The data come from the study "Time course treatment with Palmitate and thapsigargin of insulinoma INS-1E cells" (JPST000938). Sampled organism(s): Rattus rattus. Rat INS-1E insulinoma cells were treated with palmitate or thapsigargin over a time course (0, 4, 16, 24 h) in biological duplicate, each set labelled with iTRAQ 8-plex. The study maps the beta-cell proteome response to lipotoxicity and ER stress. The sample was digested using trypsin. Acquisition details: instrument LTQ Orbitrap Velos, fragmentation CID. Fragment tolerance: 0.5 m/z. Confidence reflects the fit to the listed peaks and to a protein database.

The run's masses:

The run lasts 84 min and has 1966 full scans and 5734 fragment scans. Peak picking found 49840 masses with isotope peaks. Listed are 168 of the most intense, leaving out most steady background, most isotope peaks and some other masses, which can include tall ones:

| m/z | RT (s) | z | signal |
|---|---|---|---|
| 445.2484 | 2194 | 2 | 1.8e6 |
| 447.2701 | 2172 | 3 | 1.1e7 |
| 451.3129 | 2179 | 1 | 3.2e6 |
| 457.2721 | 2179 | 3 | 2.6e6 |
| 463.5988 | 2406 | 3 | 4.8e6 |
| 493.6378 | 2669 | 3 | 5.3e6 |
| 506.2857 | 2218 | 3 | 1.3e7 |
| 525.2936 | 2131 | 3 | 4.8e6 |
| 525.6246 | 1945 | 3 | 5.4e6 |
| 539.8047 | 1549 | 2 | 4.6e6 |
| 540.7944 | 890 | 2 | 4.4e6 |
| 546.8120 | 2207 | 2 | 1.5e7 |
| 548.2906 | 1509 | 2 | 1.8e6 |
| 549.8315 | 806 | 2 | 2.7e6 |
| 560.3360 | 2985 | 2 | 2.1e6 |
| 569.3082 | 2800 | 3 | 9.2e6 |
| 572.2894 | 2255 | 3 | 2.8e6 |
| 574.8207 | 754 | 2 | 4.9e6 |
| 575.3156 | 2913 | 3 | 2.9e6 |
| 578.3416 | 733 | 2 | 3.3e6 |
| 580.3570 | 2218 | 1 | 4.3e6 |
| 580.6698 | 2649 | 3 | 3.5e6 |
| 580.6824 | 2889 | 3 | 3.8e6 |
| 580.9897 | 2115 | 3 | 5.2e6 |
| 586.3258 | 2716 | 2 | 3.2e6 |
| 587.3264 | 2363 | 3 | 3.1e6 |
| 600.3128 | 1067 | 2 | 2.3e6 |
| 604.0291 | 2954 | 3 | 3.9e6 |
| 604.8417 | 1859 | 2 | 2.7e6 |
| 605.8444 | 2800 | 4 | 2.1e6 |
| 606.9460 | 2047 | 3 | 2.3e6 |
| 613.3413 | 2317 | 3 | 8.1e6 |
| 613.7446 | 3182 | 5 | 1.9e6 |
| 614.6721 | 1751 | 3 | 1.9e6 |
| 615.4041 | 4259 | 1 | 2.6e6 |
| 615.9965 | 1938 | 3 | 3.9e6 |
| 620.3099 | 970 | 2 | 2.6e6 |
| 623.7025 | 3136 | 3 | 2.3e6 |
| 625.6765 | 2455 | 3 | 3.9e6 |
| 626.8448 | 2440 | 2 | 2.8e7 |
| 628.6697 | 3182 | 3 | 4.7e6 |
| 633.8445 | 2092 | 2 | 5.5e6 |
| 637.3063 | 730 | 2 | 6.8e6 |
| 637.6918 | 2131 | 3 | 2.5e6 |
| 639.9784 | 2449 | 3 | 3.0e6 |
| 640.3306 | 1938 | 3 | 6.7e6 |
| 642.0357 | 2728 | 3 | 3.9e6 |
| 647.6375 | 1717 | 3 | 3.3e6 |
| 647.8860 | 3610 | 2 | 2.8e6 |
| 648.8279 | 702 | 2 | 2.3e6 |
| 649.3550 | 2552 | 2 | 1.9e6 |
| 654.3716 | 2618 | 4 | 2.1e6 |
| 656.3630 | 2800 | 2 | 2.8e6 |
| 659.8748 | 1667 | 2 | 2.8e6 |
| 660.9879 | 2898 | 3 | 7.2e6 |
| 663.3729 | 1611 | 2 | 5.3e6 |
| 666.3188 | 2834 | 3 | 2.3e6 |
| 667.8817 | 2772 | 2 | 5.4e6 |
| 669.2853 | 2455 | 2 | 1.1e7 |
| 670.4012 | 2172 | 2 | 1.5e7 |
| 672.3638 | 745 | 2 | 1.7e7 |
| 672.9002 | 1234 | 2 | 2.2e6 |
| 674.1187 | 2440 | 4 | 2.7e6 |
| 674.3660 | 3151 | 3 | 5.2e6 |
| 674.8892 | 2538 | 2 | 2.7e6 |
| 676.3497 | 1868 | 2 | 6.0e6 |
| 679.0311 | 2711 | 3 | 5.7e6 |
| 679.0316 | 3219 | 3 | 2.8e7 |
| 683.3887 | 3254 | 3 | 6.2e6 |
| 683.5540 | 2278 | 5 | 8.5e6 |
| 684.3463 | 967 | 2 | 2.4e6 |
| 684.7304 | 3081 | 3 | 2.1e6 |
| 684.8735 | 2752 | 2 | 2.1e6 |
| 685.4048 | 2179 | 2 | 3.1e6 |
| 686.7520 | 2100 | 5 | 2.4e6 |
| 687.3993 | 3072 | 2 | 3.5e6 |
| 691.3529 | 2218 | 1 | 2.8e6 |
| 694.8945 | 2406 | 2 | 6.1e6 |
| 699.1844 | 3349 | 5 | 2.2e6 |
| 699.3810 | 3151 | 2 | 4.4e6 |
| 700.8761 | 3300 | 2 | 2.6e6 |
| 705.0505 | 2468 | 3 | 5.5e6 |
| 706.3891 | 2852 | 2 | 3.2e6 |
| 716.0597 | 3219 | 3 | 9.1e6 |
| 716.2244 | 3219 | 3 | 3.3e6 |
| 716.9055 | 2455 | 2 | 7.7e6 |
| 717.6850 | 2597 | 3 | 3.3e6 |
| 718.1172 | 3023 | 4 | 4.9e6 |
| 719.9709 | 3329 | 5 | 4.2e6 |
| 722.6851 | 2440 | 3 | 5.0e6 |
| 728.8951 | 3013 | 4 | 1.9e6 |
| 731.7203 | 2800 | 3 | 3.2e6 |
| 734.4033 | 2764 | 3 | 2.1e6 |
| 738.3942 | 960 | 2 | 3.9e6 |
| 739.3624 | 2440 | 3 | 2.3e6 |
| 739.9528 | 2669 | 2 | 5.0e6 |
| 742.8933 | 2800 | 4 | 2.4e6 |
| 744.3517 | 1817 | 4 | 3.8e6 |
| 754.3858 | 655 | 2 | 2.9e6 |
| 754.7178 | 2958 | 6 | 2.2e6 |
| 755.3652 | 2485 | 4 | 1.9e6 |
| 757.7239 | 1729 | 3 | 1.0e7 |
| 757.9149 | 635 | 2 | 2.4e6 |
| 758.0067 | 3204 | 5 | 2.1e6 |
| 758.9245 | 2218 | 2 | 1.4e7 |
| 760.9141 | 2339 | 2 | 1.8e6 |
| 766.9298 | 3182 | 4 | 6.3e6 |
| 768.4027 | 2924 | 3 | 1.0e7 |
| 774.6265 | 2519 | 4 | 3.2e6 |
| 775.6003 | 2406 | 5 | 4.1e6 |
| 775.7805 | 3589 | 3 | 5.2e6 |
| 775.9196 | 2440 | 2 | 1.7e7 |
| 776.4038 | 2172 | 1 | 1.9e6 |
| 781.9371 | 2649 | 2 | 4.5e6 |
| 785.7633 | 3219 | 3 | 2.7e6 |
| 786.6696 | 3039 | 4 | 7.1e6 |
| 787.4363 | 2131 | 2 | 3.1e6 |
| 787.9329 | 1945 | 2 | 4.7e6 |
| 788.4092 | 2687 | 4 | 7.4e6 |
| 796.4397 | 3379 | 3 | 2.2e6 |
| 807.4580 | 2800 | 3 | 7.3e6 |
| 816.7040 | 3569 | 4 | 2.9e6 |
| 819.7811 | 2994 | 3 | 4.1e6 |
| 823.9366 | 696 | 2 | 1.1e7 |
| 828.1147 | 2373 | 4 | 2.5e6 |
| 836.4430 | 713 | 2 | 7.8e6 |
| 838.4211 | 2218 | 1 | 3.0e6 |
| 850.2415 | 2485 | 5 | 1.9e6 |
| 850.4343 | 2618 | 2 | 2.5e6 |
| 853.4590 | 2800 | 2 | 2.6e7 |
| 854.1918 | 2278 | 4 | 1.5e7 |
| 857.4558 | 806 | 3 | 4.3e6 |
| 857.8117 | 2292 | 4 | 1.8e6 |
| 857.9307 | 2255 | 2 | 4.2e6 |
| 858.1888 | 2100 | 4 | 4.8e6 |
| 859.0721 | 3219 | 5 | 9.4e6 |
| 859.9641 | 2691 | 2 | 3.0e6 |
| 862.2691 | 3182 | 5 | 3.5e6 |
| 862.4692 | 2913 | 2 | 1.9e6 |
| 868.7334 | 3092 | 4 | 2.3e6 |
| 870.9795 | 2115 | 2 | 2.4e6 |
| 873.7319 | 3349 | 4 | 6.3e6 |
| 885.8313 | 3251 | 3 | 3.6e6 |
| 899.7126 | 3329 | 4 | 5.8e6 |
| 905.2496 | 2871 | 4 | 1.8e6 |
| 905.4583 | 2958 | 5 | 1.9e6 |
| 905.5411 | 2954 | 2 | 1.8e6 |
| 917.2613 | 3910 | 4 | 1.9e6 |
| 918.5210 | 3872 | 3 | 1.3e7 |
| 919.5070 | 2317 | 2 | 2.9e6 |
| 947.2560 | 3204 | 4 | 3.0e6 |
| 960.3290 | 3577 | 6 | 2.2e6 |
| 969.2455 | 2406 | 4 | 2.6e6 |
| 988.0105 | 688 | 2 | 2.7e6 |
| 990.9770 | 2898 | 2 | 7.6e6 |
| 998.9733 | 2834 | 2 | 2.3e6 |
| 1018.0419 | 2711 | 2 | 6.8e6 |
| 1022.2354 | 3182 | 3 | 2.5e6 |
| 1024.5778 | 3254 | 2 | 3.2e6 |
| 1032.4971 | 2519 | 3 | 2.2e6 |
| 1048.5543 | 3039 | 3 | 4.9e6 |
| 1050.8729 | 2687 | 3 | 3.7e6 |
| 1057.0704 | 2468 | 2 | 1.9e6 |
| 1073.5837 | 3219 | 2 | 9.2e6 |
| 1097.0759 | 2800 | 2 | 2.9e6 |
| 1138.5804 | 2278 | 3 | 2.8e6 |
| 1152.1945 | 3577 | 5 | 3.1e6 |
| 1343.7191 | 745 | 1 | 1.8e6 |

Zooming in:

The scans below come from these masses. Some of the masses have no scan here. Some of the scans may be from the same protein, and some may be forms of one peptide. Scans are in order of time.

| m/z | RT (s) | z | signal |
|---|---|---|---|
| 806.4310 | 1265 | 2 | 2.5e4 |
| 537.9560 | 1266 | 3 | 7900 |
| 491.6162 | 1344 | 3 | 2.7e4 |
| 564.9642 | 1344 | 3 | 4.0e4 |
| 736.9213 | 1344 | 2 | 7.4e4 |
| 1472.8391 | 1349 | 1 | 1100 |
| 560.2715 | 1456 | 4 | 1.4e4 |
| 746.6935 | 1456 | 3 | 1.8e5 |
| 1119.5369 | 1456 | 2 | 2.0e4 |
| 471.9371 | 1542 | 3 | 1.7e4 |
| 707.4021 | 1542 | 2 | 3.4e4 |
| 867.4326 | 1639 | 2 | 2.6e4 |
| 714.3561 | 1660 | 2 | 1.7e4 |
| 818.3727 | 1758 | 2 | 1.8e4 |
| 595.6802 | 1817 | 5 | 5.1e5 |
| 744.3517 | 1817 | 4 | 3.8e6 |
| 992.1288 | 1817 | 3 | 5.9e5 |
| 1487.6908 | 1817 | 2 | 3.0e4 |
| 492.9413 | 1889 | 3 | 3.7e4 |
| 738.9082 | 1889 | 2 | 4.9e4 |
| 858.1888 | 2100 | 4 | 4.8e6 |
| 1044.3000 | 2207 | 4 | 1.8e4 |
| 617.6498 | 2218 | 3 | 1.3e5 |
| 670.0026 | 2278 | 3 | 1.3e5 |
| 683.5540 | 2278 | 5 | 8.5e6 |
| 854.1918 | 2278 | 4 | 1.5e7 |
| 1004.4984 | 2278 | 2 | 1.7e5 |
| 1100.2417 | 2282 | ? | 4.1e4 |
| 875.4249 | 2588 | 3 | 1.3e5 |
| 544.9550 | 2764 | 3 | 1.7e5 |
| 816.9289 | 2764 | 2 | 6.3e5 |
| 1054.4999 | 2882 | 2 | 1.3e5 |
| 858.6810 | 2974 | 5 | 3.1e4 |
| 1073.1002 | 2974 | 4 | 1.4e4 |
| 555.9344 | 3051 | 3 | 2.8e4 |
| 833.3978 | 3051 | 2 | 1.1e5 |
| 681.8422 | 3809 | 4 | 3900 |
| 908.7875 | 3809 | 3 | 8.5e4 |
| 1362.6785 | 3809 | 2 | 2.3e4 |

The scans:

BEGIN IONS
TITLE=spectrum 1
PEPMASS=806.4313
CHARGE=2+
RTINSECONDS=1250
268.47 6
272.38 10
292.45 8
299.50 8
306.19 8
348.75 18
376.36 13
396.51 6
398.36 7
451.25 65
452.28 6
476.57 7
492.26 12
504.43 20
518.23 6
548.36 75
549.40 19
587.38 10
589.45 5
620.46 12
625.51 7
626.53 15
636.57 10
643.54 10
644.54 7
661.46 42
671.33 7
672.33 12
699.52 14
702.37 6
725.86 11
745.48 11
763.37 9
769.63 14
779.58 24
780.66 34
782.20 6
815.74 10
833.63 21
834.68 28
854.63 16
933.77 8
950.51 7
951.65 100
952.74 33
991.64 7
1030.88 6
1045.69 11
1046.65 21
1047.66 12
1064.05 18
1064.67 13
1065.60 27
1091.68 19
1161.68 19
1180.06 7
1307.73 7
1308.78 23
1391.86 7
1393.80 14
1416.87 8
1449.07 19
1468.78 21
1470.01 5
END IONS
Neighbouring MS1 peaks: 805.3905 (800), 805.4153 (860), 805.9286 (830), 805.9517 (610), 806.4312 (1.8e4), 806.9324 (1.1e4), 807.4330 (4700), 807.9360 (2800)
Ranked matches:
1) [iTRAQ8plex]-AQC[Carbamidomethyl]DGDIPK[iTRAQ8plex] 0.98
From: A-kinase anchoring protein 9 (Akap9, A0A0G2K548, Rattus norvegicus)
Annotation:
ion	m/z
y1 +K[iTRAQ8plex]	451.25
y2 +P	548.36
y3 +I	661.46
y5 +GD	833.63
b1 +[iTRAQ8plex]-A	376.36
b2 +Q	504.43
b4 +C[Carbamidomethyl]D	779.58
b6 +GD	951.65
b7 +I	1064.67
b8 +P	1161.68
y3-H2O	643.54
y7-NH3	1091.68
b7-H2O	1046.65
a2	476.57
a3	636.57
y1 isotope	452.28
y2 isotope	549.40
b6 isotope	952.74

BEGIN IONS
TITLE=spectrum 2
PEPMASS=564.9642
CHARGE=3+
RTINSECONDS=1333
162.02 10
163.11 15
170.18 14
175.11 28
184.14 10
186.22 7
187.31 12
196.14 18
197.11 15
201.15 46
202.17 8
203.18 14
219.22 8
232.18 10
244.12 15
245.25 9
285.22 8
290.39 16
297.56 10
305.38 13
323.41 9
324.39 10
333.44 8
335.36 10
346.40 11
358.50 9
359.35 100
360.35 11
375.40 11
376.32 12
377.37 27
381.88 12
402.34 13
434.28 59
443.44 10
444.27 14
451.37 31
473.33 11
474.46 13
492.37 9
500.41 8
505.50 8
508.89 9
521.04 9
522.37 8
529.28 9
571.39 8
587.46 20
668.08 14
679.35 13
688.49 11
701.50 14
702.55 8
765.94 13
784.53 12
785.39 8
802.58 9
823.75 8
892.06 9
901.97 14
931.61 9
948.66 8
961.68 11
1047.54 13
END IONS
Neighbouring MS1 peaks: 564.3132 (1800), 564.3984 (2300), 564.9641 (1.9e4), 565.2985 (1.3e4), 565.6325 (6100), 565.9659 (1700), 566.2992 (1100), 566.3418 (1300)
Ranked matches: unknown

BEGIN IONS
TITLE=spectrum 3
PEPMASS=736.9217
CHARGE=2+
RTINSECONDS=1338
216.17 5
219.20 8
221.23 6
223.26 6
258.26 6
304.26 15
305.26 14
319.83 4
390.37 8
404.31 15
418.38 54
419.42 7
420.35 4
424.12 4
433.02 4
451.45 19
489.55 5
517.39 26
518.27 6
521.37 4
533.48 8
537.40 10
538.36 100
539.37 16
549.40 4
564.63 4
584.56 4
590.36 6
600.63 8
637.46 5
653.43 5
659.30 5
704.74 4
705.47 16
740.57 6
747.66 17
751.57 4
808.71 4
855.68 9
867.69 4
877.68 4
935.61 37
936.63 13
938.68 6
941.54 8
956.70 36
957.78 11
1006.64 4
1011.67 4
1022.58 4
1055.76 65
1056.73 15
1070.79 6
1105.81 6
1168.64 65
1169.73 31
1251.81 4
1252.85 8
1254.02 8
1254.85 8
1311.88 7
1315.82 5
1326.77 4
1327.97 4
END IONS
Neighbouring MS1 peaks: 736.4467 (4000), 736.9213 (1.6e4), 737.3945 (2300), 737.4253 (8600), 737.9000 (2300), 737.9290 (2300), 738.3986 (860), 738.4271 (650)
Ranked matches:
1) [iTRAQ8plex]-IVTDSDSK[iTRAQ8plex] 0.98
From: STE20-like serine/threonine-protein kinase (Slk, O08815, Rattus norvegicus)
Annotation:
ion	m/z
y1 +K[iTRAQ8plex]	451.45
y2 +S	538.36
y3 +D	653.43
y4 +S	740.57
y5 +D	855.68
y6 +T	956.70
y7 +V	1055.76
b1 +[iTRAQ8plex]-I	418.38
b2 +V	517.39
b6	935.61
b7 +S	1022.58
y2-NH3	521.37
y6-H2O	938.68
b3-H2O	600.63
a1	390.37
a2	489.55
a4	705.47
b1 isotope	419.42
b2 isotope	518.27
y2 isotope	539.37
b6 isotope	936.63
y6 isotope	957.78
y7 isotope	1056.73

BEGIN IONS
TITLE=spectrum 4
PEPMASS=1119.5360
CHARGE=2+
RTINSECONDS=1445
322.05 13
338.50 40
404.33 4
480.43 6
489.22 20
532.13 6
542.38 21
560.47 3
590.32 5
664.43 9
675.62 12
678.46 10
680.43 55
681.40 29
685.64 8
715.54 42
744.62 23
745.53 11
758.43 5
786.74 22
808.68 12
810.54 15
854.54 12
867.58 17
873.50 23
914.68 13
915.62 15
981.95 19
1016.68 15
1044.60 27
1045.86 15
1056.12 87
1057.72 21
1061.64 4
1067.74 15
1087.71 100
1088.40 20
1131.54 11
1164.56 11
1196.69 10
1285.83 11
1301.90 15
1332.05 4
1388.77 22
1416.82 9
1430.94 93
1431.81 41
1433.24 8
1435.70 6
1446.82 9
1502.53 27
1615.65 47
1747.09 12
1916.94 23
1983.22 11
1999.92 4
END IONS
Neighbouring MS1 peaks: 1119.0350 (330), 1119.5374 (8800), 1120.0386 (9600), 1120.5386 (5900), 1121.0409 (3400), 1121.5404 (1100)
Ranked matches:
1) [iTRAQ8plex]-VRPEEEQEEPLM[Oxidation]EM[Oxidation]R 0.98
From: Phosphatidylinositol glycan anchor biosynthesis, class O (Pigo, A0ABK0LN10, Rattus norvegicus)
Annotation:
ion	m/z
y2 +M[Oxidation]R	322.05
y6	808.68
b1 +[iTRAQ8plex]-V	404.33
b2 +R	560.47
b4 +PE	786.74
b5 +E	915.62
b6 +E	1044.60
b8 +QE	1301.90
b9 +E	1430.94
b13	1916.94
y11-NH3	1435.70
b2-H2O	542.38
a4	758.43
a6	1016.68
b9 isotope	1431.81

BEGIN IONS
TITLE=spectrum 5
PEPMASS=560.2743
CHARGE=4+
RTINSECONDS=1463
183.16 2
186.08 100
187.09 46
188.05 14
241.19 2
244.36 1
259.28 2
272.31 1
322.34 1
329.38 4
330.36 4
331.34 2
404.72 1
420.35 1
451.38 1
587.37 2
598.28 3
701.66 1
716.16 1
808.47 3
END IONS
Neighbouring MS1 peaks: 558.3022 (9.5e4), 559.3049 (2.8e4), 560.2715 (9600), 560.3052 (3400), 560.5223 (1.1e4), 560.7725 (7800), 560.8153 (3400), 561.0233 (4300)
Ranked matches:
1) [iTRAQ8plex]-VRPEEEQEEPLM[Oxidation]EM[Oxidation]R 0.90
From: Phosphatidylinositol glycan anchor biosynthesis, class O (Pigo, A0ABK0LN10, Rattus norvegicus)
Annotation:
ion	m/z
y2 +M[Oxidation]R	322.34
y3 +E	451.38
y6 +PLM[Oxidation]	808.47
b3^2 +[iTRAQ8plex]-VRP	329.38

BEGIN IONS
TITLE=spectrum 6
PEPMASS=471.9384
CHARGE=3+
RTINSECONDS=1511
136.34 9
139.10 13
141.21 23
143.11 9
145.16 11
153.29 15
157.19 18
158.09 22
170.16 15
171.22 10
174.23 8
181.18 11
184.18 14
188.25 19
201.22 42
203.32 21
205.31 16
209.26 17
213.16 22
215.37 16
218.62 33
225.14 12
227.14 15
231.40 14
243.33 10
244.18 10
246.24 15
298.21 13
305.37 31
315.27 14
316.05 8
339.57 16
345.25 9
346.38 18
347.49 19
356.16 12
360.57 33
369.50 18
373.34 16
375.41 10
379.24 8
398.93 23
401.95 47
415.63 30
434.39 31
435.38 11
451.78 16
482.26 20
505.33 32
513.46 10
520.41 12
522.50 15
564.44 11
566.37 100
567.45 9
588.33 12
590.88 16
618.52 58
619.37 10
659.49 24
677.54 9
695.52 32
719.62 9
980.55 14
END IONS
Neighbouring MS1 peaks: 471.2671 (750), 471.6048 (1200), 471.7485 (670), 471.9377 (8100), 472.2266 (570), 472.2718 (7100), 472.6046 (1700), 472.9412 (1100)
Ranked matches:
1) [iTRAQ8plex]-EALTEDK[iTRAQ8plex] 0.98
From: Ubiquitin-like modifier-activating enzyme 1 (Uba1, Q5U300, Rattus norvegicus)
Annotation:
ion	m/z
y2 +DK[iTRAQ8plex]	566.37
y3 +E	695.52
y4^2 +T	398.93
b1 +[iTRAQ8plex]-E	434.39
b2 +A	505.33
b3 +L	618.52
b4 +T	719.62
b4^2	360.57
b1 isotope	435.38
y2 isotope	567.45
b3 isotope	619.37

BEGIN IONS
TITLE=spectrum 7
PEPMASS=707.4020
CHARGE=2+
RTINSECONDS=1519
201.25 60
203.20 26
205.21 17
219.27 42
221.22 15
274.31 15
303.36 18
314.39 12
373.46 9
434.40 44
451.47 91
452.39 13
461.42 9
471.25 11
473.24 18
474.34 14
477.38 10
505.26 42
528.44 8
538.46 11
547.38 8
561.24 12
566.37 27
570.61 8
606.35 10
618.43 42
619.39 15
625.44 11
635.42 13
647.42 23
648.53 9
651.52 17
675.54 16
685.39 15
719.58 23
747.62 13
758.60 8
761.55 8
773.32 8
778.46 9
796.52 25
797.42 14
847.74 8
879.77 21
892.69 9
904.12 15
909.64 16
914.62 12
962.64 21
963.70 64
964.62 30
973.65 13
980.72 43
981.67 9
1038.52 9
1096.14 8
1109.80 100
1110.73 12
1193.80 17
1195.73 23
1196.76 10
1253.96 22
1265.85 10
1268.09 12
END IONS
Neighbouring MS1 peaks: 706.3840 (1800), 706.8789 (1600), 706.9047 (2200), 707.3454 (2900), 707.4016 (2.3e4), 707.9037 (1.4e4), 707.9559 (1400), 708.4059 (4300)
The same neutral mass as scan 6, at another charge and at about the same time. The peaks in common include scan 6's b1, b2, b3, b4 and y2.
Ranked matches:
1) [iTRAQ8plex]-EALTEDK[iTRAQ8plex] 0.99
From: Ubiquitin-like modifier-activating enzyme 1 (Uba1, Q5U300, Rattus norvegicus)
Annotation:
ion	m/z
y1 +K[iTRAQ8plex]	451.47
y2 +D	566.37
y4 +TE	796.52
y5 +L	909.64
y6 +A	980.72
b1 +[iTRAQ8plex]-E	434.40
b2 +A	505.26
b3 +L	618.43
b4 +T	719.58
b6 +ED	963.70
y6-H2O	962.64
a2	477.38
y1 isotope	452.39
b3 isotope	619.39
y4 isotope	797.42
b6 isotope	964.62
y6 isotope	981.67

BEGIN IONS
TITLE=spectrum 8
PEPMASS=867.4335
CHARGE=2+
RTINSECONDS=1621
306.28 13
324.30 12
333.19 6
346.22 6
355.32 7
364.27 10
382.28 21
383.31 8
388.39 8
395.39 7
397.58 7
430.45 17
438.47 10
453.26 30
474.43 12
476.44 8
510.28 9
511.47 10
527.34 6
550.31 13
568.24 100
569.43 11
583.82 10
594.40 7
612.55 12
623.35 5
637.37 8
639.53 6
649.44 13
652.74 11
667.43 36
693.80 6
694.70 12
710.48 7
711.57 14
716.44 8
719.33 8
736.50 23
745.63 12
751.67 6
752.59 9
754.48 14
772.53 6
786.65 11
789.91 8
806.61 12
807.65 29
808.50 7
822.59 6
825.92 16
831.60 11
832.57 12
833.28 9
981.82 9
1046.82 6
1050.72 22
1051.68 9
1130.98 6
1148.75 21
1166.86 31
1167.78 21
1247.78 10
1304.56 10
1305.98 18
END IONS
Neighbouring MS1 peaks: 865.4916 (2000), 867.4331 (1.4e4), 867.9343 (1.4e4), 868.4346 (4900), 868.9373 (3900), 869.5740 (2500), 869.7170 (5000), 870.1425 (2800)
Ranked matches:
1) [Acetyl]-SDHADVSLPPQDRVR 0.90
From: STAM-binding protein (Stambp, Q8R424, Rattus norvegicus)
Annotation:
ion	m/z
y3 +RVR	430.45
y10	1166.86
y13^2 +HAD	745.63
b3 +[Acetyl]-SDH	382.28
b4 +A	453.26
b5 +D	568.24
b6 +V	667.43
b7 +S	754.48
y6-H2O	752.59
y9-NH3	1050.72
y10-H2O	1148.75
b3-H2O	364.27
b5-H2O	550.31
b6-H2O	649.44
a6	639.53
b7-H2O or y13-H2O^2	736.50
b5 isotope	569.43
y9-NH3 isotope	1051.68
y10 isotope	1167.78

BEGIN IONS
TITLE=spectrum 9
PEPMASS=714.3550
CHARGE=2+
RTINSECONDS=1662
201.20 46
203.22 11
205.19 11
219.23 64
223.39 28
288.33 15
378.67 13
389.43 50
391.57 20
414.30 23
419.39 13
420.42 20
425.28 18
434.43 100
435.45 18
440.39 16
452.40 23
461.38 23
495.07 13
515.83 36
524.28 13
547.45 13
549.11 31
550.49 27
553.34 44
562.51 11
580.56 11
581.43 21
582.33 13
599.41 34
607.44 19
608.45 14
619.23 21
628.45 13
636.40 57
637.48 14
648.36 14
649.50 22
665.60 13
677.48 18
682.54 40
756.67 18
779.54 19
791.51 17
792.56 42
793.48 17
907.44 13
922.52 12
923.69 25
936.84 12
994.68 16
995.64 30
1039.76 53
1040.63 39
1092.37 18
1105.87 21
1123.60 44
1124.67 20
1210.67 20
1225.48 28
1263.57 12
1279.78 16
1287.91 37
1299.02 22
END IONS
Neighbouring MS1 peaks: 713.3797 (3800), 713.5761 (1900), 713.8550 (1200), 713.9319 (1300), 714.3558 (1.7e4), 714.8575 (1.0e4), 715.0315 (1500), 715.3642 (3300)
Ranked matches: unidentified

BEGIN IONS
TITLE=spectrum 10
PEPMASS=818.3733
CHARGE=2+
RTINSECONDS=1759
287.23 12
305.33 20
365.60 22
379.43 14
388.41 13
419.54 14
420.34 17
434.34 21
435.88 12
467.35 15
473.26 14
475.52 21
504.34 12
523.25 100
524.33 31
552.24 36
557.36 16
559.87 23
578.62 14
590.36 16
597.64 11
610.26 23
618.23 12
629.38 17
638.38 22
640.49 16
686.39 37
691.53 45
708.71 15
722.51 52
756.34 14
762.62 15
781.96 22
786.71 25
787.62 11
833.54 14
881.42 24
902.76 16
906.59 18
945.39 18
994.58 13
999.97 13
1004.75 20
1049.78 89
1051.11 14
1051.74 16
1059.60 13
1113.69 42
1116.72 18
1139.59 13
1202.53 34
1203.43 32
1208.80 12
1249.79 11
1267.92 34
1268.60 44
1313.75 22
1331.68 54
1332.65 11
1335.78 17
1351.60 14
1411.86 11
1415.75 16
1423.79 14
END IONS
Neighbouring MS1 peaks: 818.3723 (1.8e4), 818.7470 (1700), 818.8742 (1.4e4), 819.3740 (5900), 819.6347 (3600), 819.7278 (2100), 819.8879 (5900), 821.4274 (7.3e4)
Ranked matches:
1) [iTRAQ8plex]-ESGIC[Carbamidomethyl]M[Oxidation]DSGGFR 0.99
From: Secernin-2 (Scrn2, Q6AYR8, Rattus norvegicus)
Annotation:
ion	m/z
y5	523.25
y6 +D	638.38
y8 +C[Carbamidomethyl]M[Oxidation]	945.39
y8^2	473.26
y11 +SGI	1202.53
b1 +[iTRAQ8plex]-E	434.34
b4 +SGI	691.53
b7 +C[Carbamidomethyl]M[Oxidation]D	1113.69
b5-H2O	833.54
y5 isotope	524.33
y11 isotope	1203.43

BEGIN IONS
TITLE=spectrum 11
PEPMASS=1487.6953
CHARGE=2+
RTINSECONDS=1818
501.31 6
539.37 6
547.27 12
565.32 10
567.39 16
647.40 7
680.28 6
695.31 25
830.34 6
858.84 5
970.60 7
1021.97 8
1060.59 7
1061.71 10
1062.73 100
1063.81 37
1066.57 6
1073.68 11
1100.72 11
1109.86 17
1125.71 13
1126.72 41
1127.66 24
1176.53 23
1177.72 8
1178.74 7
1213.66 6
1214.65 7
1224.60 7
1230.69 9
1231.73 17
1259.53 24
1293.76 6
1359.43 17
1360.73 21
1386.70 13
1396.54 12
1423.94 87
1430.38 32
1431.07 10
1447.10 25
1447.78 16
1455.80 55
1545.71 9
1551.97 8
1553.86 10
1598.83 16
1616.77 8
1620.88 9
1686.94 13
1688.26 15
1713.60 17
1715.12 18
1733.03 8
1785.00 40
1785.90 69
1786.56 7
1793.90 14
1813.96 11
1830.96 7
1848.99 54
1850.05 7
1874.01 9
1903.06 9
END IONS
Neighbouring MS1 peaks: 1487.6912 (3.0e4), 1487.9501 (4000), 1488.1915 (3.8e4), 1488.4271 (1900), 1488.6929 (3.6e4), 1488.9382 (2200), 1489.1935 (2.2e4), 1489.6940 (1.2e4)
Ranked matches:
1) [iTRAQ8plex]-DFQYNEEEM[Oxidation]RADK[iTRAQ8plex]EEM[Oxidation]NR 0.90
From: V-type proton ATPase subunit C 1 (Atp6v1c1, Q5FVI6, Rattus norvegicus)
Annotation:
ion	m/z
y4	565.32
y6 +K[iTRAQ8plex]E	1126.72
y12	1874.01
b2 +[iTRAQ8plex]-DF	567.39
b3 +Q	695.31
b7	1230.69
b8 +E	1359.43
b12	1848.99
y4-H2O	547.27
y7-NH3	1224.60
y10-NH3	1598.83
b7-NH3	1213.66
b12-H2O	1830.96
a2	539.37
a4	830.34
a6	1073.68
y6 isotope	1127.66
b12 isotope	1850.05

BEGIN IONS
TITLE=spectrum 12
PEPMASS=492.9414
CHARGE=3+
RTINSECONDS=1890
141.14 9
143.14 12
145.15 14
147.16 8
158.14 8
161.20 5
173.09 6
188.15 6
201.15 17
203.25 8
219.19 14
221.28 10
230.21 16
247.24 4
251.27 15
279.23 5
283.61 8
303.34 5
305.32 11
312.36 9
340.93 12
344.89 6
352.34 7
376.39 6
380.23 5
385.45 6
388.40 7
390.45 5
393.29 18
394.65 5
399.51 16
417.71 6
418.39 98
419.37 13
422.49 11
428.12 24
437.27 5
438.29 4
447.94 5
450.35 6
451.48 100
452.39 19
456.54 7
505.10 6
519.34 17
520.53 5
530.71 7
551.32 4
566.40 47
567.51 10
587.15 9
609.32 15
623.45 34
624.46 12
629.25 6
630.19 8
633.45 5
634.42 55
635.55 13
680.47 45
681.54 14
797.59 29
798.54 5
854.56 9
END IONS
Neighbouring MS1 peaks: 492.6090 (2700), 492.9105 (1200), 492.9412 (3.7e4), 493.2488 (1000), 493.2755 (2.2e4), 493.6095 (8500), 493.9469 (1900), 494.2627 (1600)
Ranked matches:
1) [iTRAQ8plex]-ITDYGGDK[iTRAQ8plex] 0.99
From: U5 small nuclear ribonucleoprotein 200 kDa helicase (Snrnp200, F1LNJ2, Rattus norvegicus)
Annotation:
ion	m/z
y1 +K[iTRAQ8plex]	451.48
y2 +D	566.40
y3 +G	623.45
y3^2	312.36
y4 +G	680.47
y4^2	340.93
y5^2 +Y	422.49
b1 +[iTRAQ8plex]-I	418.39
b2 +T	519.34
b3 +D	634.42
b4 +Y	797.59
b4^2	399.51
b5 +G	854.56
b5^2	428.12
b6^2 +G	456.54
b1 isotope	419.37
y1 isotope	452.39
b2 isotope	520.53
y2 isotope	567.51
y3 isotope	624.46
b3 isotope	635.55
y4 isotope	681.54
b4 isotope	798.54

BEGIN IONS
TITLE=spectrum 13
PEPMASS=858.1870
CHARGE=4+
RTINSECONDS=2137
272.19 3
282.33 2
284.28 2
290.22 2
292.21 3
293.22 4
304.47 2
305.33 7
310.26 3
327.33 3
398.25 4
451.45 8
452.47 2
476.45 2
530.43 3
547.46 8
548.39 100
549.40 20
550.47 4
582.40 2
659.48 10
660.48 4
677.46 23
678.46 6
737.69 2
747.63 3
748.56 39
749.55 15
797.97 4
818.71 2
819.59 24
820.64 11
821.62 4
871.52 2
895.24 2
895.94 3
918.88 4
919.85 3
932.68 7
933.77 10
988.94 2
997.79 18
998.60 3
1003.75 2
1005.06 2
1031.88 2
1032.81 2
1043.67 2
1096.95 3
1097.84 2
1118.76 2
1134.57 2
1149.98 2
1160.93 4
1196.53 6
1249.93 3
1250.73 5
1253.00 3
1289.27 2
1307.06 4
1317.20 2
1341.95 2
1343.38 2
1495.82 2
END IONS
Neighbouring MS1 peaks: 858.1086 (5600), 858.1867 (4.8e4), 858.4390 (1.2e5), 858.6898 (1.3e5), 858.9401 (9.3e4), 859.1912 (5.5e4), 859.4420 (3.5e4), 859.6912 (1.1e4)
Ranked matches:
1) [iTRAQ8plex]-K[iTRAQ8plex]AAAPAPEEEM[Dioxidation]DEC[Carbamidomethyl]EQALAAEPK[iTRAQ8plex] 0.80
From: Elongation factor 1-gamma (Eef1g, Q68FR6, Rattus norvegicus), if the peptide is right
Annotation:
ion	m/z
y1 +K[iTRAQ8plex]	451.45
y2 +P	548.39
y3 +E	677.46
y4 +A	748.56
y5 +A	819.59
b6	1118.76
b17^2	1249.93
b19^2 +LA	1341.95
y2-H2O	530.43
y3-H2O	659.48
b4-NH3	933.77
y1 isotope	452.47
y2 isotope	549.40
y3 isotope	678.46
y4 isotope	749.55
y5 isotope	820.64

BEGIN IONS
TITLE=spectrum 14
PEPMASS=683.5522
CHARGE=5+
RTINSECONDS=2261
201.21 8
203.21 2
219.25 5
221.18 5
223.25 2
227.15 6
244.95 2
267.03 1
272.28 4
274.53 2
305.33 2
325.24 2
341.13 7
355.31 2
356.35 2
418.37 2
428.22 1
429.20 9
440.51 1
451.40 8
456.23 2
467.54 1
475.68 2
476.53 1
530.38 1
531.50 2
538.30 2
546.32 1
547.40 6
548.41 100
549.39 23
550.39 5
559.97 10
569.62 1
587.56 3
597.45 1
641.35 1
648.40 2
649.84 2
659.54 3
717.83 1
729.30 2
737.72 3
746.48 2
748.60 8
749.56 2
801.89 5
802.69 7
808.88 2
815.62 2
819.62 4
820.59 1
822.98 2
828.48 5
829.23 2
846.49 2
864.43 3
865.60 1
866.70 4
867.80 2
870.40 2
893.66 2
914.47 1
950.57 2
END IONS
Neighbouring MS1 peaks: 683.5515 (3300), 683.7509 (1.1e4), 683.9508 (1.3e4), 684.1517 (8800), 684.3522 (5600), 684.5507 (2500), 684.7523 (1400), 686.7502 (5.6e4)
Ranked matches:
1) [iTRAQ8plex]-K[iTRAQ8plex]AAAPAPEEEM[Oxidation]DEC[Carbamidomethyl]EQALAAEPK[iTRAQ8plex] 0.90
From: Elongation factor 1-gamma (Eef1g, Q68FR6, Rattus norvegicus)
Annotation:
ion	m/z
y1 +K[iTRAQ8plex]	451.40
y2 +P	548.41
y4 +AE	748.60
y5 +A	819.62
b4	950.57
b6^2 +PA	559.97
y3-H2O	659.54
b11-H2O^2	866.70
y2 isotope	549.39
y4 isotope	749.56
y5 isotope	820.59

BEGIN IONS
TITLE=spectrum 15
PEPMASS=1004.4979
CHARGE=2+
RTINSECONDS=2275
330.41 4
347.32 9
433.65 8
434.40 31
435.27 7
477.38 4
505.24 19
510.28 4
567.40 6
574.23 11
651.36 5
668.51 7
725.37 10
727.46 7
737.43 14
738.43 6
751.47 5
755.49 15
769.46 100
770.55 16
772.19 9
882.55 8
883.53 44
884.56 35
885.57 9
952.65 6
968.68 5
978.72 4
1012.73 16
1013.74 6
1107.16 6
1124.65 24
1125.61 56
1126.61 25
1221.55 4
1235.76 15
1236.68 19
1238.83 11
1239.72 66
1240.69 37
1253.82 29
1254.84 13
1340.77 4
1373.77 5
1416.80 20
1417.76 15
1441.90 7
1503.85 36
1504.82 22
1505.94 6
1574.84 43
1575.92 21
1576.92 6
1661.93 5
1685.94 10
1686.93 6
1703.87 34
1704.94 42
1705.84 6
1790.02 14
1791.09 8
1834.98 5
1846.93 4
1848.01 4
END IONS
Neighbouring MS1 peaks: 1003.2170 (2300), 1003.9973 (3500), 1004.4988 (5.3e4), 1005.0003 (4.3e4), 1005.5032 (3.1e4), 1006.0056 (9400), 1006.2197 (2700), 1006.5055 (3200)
Ranked matches:
1) [iTRAQ8plex]-EASYQLQDTTGYTAR 0.99
From: IQ motif and Sec7 domain ArfGEF 2 (Iqsec2, A0A8I6GKX8, Rattus norvegicus)
Annotation:
ion	m/z
y3 +TAR	347.32
y4 +Y	510.28
y5 +G	567.40
y6 +T	668.51
y7 +T	769.46
y9 +QD	1012.73
y10 +L	1125.61
y11 +Q	1253.82
y12 +Y	1416.80
y13 +S	1503.85
y14 +A	1574.84
b1 +[iTRAQ8plex]-E	434.40
b2 +A	505.24
b4 +SY	755.49
b5 +Q	883.53
b7 +LQ	1124.65
b8 +D	1239.72
b9 +T	1340.77
b10 +T	1441.90
b12 +GY	1661.93
y3-NH3	330.41
y6-NH3	651.36
y7-H2O	751.47
y11-H2O	1235.76
y11-NH3	1236.68
b4-H2O	737.43
b6-H2O	978.72
a2	477.38
a4	727.46
a6	968.68
b1 isotope	435.27
y7 isotope	770.55
y9 isotope	1013.74
y10 isotope	1126.61
b8 isotope	1240.69
y11 isotope	1254.84
y12 isotope	1417.76
y13 isotope	1504.82
y14 isotope	1575.92

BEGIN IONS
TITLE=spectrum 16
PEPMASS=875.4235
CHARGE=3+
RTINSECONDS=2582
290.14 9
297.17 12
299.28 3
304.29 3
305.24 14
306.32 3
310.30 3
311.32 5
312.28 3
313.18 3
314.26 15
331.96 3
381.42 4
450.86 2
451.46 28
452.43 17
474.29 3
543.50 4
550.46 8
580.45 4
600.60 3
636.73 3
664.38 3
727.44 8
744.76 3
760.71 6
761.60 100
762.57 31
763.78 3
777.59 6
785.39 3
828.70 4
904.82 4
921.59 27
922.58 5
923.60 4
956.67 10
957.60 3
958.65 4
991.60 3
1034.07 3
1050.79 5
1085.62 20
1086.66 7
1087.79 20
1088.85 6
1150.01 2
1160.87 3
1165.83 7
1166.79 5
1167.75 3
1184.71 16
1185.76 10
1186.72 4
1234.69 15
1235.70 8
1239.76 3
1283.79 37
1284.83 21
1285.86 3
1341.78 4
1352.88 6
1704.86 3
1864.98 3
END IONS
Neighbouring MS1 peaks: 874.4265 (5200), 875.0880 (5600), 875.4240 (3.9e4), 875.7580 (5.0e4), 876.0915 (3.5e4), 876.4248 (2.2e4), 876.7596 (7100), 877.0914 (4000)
Ranked matches:
1) [iTRAQ8plex]-FQM[Dioxidation]TQEVVC[Carbamidomethyl]DEC[Carbamidomethyl]PNVK[iTRAQ8plex] 0.65
From: DnaJ homolog subfamily B member 11 (Dnajb11, Q6TUG0, Rattus norvegicus), if the peptide is right
Annotation:
ion	m/z
y1 +K[iTRAQ8plex]	451.46
y2 +V	550.46
y4 +PN	761.60
y4^2	381.42
y5 +C[Carbamidomethyl]	921.59
y6 +E	1050.79
y7 +D	1165.83
b2 +[iTRAQ8plex]-FQ	580.45
b15^2	1087.79
y13-NH3	1864.98
y5 isotope	922.58
y7 isotope	1166.79

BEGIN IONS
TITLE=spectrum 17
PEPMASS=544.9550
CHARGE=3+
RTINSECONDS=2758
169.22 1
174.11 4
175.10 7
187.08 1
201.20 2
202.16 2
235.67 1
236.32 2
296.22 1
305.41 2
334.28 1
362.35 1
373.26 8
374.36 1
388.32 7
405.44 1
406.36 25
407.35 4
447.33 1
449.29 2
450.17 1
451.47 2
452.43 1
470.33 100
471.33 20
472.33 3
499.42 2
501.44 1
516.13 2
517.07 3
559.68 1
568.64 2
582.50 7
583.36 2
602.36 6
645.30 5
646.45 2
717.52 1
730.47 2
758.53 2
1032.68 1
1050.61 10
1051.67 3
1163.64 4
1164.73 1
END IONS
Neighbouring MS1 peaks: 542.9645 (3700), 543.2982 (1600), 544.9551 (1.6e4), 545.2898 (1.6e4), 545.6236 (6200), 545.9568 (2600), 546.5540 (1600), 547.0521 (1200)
Ranked matches:
1) [iTRAQ8plex]-TPVDDW[Dioxidation]IPPTR 0.85
From: E3 ubiquitin/ISG15 ligase TRIM25 (Trim25, Q6P7B3, Rattus norvegicus)
Annotation:
ion	m/z
y1 +R	175.10
y3 +PT	373.26
y4 +P	470.33
b1 +[iTRAQ8plex]-T	406.36
b3 +PV	602.36
b6 +DDW[Dioxidation]	1050.61
b7 +I	1163.64
b7^2	582.50
y3 isotope	374.36
b1 isotope	407.35
y4 isotope	471.33
b6 isotope	1051.67
b7 isotope	1164.73

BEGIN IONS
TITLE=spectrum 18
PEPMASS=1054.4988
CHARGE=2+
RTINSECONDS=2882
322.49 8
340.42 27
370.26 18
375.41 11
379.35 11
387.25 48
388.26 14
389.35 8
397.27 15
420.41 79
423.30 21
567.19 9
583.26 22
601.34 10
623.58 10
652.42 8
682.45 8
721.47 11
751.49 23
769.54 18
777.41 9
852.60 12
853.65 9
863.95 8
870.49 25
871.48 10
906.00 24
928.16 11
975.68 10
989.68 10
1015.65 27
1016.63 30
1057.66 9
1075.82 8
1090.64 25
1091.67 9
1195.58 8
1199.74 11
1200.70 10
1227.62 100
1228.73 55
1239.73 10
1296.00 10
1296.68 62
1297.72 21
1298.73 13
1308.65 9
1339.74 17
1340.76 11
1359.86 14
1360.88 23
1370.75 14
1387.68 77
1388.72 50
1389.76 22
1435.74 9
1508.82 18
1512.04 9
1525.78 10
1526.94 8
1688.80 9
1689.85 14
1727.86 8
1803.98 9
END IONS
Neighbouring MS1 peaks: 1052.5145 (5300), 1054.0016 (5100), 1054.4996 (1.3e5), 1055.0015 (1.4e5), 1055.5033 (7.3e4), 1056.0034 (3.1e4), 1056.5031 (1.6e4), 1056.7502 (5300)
Ranked matches:
1) [iTRAQ8plex]-DYSVTYGHC[Carbamidomethyl]PEITVY 0.99
From: Carboxypeptidase D (Cpd, Q9JHW1, Rattus norvegicus)
Annotation:
ion	m/z
y6	721.47
y9 +GHC[Carbamidomethyl]	1075.82
y11 +TY	1339.74
y13 +SV	1525.78
y14 +Y	1688.80
b1 +[iTRAQ8plex]-D	420.41
b2 +Y	583.26
b4 +SV	769.54
b5 +T	870.49
b7 +YG	1090.64
b8 +H	1227.62
b9 +C[Carbamidomethyl]	1387.68
b12^2 +PEI	863.95
b3-H2O	652.42
b4-H2O	751.49
b5-H2O	852.60
b6-H2O	1015.65
b5 isotope	871.48
b7 isotope	1091.67
b8 isotope	1228.73
y11 isotope	1340.76
b9 isotope	1388.72
y13 isotope	1526.94

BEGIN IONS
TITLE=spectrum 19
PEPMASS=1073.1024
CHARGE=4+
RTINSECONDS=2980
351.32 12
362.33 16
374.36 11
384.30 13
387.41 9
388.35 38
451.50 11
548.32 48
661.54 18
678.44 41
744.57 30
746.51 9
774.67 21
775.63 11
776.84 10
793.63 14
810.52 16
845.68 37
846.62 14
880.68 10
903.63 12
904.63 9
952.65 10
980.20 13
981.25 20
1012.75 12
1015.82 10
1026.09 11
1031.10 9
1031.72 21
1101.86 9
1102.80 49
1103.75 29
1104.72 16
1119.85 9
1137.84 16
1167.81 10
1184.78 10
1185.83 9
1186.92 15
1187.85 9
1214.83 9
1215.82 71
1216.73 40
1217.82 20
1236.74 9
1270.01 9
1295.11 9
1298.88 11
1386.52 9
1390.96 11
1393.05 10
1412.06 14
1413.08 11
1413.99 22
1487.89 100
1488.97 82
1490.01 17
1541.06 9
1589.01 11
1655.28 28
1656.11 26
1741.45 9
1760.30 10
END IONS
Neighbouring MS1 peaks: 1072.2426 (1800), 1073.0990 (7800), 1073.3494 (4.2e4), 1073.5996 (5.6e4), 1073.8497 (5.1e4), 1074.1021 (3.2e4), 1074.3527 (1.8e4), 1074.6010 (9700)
Ranked matches:
1) [iTRAQ8plex]-GADILEQALPVK[iTRAQ8plex]DPEEGK[iTRAQ8plex]PPGVEQSNGLGK[iTRAQ8plex] 0.99
From: RNA polymerase II subunit A C-terminal domain phosphatase (Ctdp1, A0A0G2K0J7, Rattus norvegicus)
Annotation:
ion	m/z
y1 +K[iTRAQ8plex]	451.50
y4 +GLG	678.44
b1 +[iTRAQ8plex]-G	362.33
b3 +AD	548.32
b4 +I	661.54
b5 +L	774.67
b6 +E	903.63
b7 +Q	1031.72
b8 +A	1102.80
b9 +L	1215.82
b11 +PV	1412.06
b13^2 +K[iTRAQ8plex]D	980.20
b24^3	1137.84
y18-H2O^2	1214.83
b6 isotope	904.63
b8 isotope	1103.75
b9 isotope	1216.73
b11 isotope	1413.08

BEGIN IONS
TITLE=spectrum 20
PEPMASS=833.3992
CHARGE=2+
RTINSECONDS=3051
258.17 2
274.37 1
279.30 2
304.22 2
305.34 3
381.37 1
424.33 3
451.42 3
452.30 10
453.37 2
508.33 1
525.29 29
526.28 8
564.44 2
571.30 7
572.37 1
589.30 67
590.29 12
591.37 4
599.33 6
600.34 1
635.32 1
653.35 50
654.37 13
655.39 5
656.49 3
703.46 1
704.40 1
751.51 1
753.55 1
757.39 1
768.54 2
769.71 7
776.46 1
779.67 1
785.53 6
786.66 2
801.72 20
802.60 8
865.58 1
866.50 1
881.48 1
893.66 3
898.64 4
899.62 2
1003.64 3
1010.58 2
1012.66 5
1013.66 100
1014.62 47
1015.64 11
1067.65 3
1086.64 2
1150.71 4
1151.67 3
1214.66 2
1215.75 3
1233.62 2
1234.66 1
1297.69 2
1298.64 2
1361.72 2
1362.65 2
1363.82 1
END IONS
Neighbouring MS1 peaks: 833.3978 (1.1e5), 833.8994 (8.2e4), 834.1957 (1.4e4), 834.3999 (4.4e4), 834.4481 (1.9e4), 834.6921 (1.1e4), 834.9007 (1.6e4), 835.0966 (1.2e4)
Ranked matches:
1) [iTRAQ8plex]-FFGEIDPSM[Oxidation]M[Oxidation]R 0.99
From: Calcium voltage-gated channel auxiliary subunit alpha2delta 1 (Cacna2d1, A0A0G2K8L7, Rattus norvegicus)
Annotation:
ion	m/z
y5	653.35
y9	1067.65
b3 +[iTRAQ8plex]-FFG	656.49
b4 +E	785.53
b5 +I	898.64
b6 +D	1013.66
y2-NH3	305.34
y3-H2O	451.42
y9-H2O^2	525.29
a1	424.33
b1 or y3-NH3	452.30
y5 isotope	654.37
b4 isotope	786.66
b5 isotope	899.62
b6 isotope	1014.62

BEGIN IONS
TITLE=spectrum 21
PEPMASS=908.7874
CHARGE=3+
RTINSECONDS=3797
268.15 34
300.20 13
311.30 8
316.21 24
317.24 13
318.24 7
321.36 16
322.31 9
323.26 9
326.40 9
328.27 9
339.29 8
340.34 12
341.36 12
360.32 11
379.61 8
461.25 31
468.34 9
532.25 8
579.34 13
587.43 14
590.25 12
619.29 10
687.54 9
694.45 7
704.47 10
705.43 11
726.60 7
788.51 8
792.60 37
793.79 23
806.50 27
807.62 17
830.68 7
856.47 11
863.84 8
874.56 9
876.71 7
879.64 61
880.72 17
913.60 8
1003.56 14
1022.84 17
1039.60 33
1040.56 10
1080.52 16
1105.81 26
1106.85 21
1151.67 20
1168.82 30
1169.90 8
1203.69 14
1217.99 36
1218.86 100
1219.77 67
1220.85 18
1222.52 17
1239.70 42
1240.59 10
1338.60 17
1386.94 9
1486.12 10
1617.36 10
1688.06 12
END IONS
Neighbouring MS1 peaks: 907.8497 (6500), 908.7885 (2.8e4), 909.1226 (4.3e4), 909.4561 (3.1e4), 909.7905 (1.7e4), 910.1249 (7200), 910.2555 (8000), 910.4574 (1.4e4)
Ranked matches:
1) [iTRAQ8plex]-LNFLSPELPAVAEFSTNETM[Oxidation]GH 0.85
2) [iTRAQ8plex]-LNFLSPELPAVAEFSTNETMGH[Oxidation] 0.15
From: Trifunctional enzyme subunit beta, mitochondrial (Hadhb, A0A0G2K330, Rattus norvegicus)
Annotation (top candidate):
ion	m/z
y3 +M[Oxidation]GH	360.32
y4 +T	461.25
y5 +E	590.25
y6 +N	704.47
y9 +FST	1039.60
y10 +E	1168.82
y11 +A	1239.70
y12 +V	1338.60
y13^2 +A	705.43
b3^2 +[iTRAQ8plex]-LNF	340.34
b4 +L	792.60
b5 +S	879.64
b7 +PE	1105.81
b8 +L	1218.86
b10 +PA	1386.94
b11 +V	1486.12
y7-NH3	788.51
y10-NH3	1151.67
b4 isotope	793.79
b5 isotope	880.72
y9 isotope	1040.56
b7 isotope	1106.85
y10 isotope	1169.90
b8 isotope	1219.77
y11 isotope	1240.59

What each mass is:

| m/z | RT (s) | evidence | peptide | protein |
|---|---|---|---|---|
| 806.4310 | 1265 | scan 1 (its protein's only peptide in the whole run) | [iTRAQ8plex]-AQC[Carbamidomethyl]DGDIPK[iTRAQ8plex] | Akap9 (rests on one peptide) |
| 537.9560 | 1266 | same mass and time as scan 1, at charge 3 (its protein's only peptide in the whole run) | [iTRAQ8plex]-AQC[Carbamidomethyl]DGDIPK[iTRAQ8plex] | Akap9 (rests on one peptide) |
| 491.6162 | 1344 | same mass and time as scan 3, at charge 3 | [iTRAQ8plex]-IVTDSDSK[iTRAQ8plex] | Slk |
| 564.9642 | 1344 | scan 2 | not assigned | - |
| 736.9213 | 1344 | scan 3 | [iTRAQ8plex]-IVTDSDSK[iTRAQ8plex] | Slk |
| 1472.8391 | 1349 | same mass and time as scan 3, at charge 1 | [iTRAQ8plex]-IVTDSDSK[iTRAQ8plex] | Slk |
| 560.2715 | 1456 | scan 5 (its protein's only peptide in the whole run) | [iTRAQ8plex]-VRPEEEQEEPLM[Oxidation]EM[Oxidation]R | Pigo (rests on one peptide) |
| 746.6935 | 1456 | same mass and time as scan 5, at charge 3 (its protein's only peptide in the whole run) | [iTRAQ8plex]-VRPEEEQEEPLM[Oxidation]EM[Oxidation]R | Pigo (rests on one peptide) |
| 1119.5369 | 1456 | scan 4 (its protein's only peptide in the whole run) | [iTRAQ8plex]-VRPEEEQEEPLM[Oxidation]EM[Oxidation]R | Pigo (rests on one peptide) |
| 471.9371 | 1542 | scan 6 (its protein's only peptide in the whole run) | [iTRAQ8plex]-EALTEDK[iTRAQ8plex] | Uba1 (rests on one peptide) |
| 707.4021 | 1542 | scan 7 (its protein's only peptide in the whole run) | [iTRAQ8plex]-EALTEDK[iTRAQ8plex] | Uba1 (rests on one peptide) |
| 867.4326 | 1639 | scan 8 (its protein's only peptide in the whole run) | [Acetyl]-SDHADVSLPPQDRVR | Stambp (rests on one peptide) |
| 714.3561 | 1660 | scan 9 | not assigned | - |
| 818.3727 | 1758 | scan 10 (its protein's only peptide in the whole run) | [iTRAQ8plex]-ESGIC[Carbamidomethyl]M[Oxidation]DSGGFR | Scrn2 (rests on one peptide) |
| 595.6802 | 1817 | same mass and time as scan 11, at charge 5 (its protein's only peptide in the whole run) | [iTRAQ8plex]-DFQYNEEEM[Oxidation]RADK[iTRAQ8plex]EEM[Oxidation]NR | Atp6v1c1 (rests on one peptide) |
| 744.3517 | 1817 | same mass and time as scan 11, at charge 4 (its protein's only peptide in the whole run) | [iTRAQ8plex]-DFQYNEEEM[Oxidation]RADK[iTRAQ8plex]EEM[Oxidation]NR | Atp6v1c1 (rests on one peptide) |
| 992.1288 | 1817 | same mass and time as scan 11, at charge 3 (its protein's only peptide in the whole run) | [iTRAQ8plex]-DFQYNEEEM[Oxidation]RADK[iTRAQ8plex]EEM[Oxidation]NR | Atp6v1c1 (rests on one peptide) |
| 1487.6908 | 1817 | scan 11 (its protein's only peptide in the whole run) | [iTRAQ8plex]-DFQYNEEEM[Oxidation]RADK[iTRAQ8plex]EEM[Oxidation]NR | Atp6v1c1 (rests on one peptide) |
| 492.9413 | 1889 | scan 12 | [iTRAQ8plex]-ITDYGGDK[iTRAQ8plex] | Snrnp200 |
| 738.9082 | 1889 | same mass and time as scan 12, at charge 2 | [iTRAQ8plex]-ITDYGGDK[iTRAQ8plex] | Snrnp200 |
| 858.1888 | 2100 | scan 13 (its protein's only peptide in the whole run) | [iTRAQ8plex]-K[iTRAQ8plex]AAAPAPEEEM[Dioxidation]DEC[Carbamidomethyl]EQALAAEPK[iTRAQ8plex] (uncertain) | Eef1g, if the peptide is right (rests on one peptide) |
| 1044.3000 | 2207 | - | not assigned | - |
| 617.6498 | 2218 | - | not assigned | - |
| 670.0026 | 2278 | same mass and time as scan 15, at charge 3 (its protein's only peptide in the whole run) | [iTRAQ8plex]-EASYQLQDTTGYTAR | Iqsec2 (rests on one peptide) |
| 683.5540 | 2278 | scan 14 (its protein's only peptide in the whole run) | [iTRAQ8plex]-K[iTRAQ8plex]AAAPAPEEEM[Oxidation]DEC[Carbamidomethyl]EQALAAEPK[iTRAQ8plex] | Eef1g (rests on one peptide) |
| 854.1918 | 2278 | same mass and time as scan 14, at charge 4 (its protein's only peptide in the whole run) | [iTRAQ8plex]-K[iTRAQ8plex]AAAPAPEEEM[Oxidation]DEC[Carbamidomethyl]EQALAAEPK[iTRAQ8plex] | Eef1g (rests on one peptide) |
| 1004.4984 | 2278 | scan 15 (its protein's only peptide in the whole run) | [iTRAQ8plex]-EASYQLQDTTGYTAR | Iqsec2 (rests on one peptide) |
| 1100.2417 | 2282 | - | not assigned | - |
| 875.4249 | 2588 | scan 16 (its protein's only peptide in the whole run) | [iTRAQ8plex]-FQM[Dioxidation]TQEVVC[Carbamidomethyl]DEC[Carbamidomethyl]PNVK[iTRAQ8plex] (uncertain) | Dnajb11, if the peptide is right (rests on one peptide) |
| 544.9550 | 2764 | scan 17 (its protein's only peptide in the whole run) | [iTRAQ8plex]-TPVDDW[Dioxidation]IPPTR | Trim25 (rests on one peptide) |
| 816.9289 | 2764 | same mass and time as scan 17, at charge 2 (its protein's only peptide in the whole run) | [iTRAQ8plex]-TPVDDW[Dioxidation]IPPTR | Trim25 (rests on one peptide) |
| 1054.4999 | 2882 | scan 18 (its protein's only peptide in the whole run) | [iTRAQ8plex]-DYSVTYGHC[Carbamidomethyl]PEITVY | Cpd (rests on one peptide) |
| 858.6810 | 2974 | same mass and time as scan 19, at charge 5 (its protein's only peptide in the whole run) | [iTRAQ8plex]-GADILEQALPVK[iTRAQ8plex]DPEEGK[iTRAQ8plex]PPGVEQSNGLGK[iTRAQ8plex] | Ctdp1 (rests on one peptide) |
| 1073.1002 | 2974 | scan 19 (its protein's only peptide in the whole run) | [iTRAQ8plex]-GADILEQALPVK[iTRAQ8plex]DPEEGK[iTRAQ8plex]PPGVEQSNGLGK[iTRAQ8plex] | Ctdp1 (rests on one peptide) |
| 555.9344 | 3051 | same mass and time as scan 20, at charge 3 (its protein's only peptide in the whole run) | [iTRAQ8plex]-FFGEIDPSM[Oxidation]M[Oxidation]R | Cacna2d1 (rests on one peptide) |
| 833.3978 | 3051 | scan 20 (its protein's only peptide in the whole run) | [iTRAQ8plex]-FFGEIDPSM[Oxidation]M[Oxidation]R | Cacna2d1 (rests on one peptide) |
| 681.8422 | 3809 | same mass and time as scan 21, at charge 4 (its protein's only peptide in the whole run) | [iTRAQ8plex]-LNFLSPELPAVAEFSTNETM[Oxidation]GH (site uncertain) | Hadhb (rests on one peptide) |
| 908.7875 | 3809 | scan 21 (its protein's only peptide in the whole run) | [iTRAQ8plex]-LNFLSPELPAVAEFSTNETM[Oxidation]GH (site uncertain) | Hadhb (rests on one peptide) |
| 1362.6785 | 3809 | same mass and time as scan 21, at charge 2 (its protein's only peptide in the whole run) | [iTRAQ8plex]-LNFLSPELPAVAEFSTNETM[Oxidation]GH (site uncertain) | Hadhb (rests on one peptide) |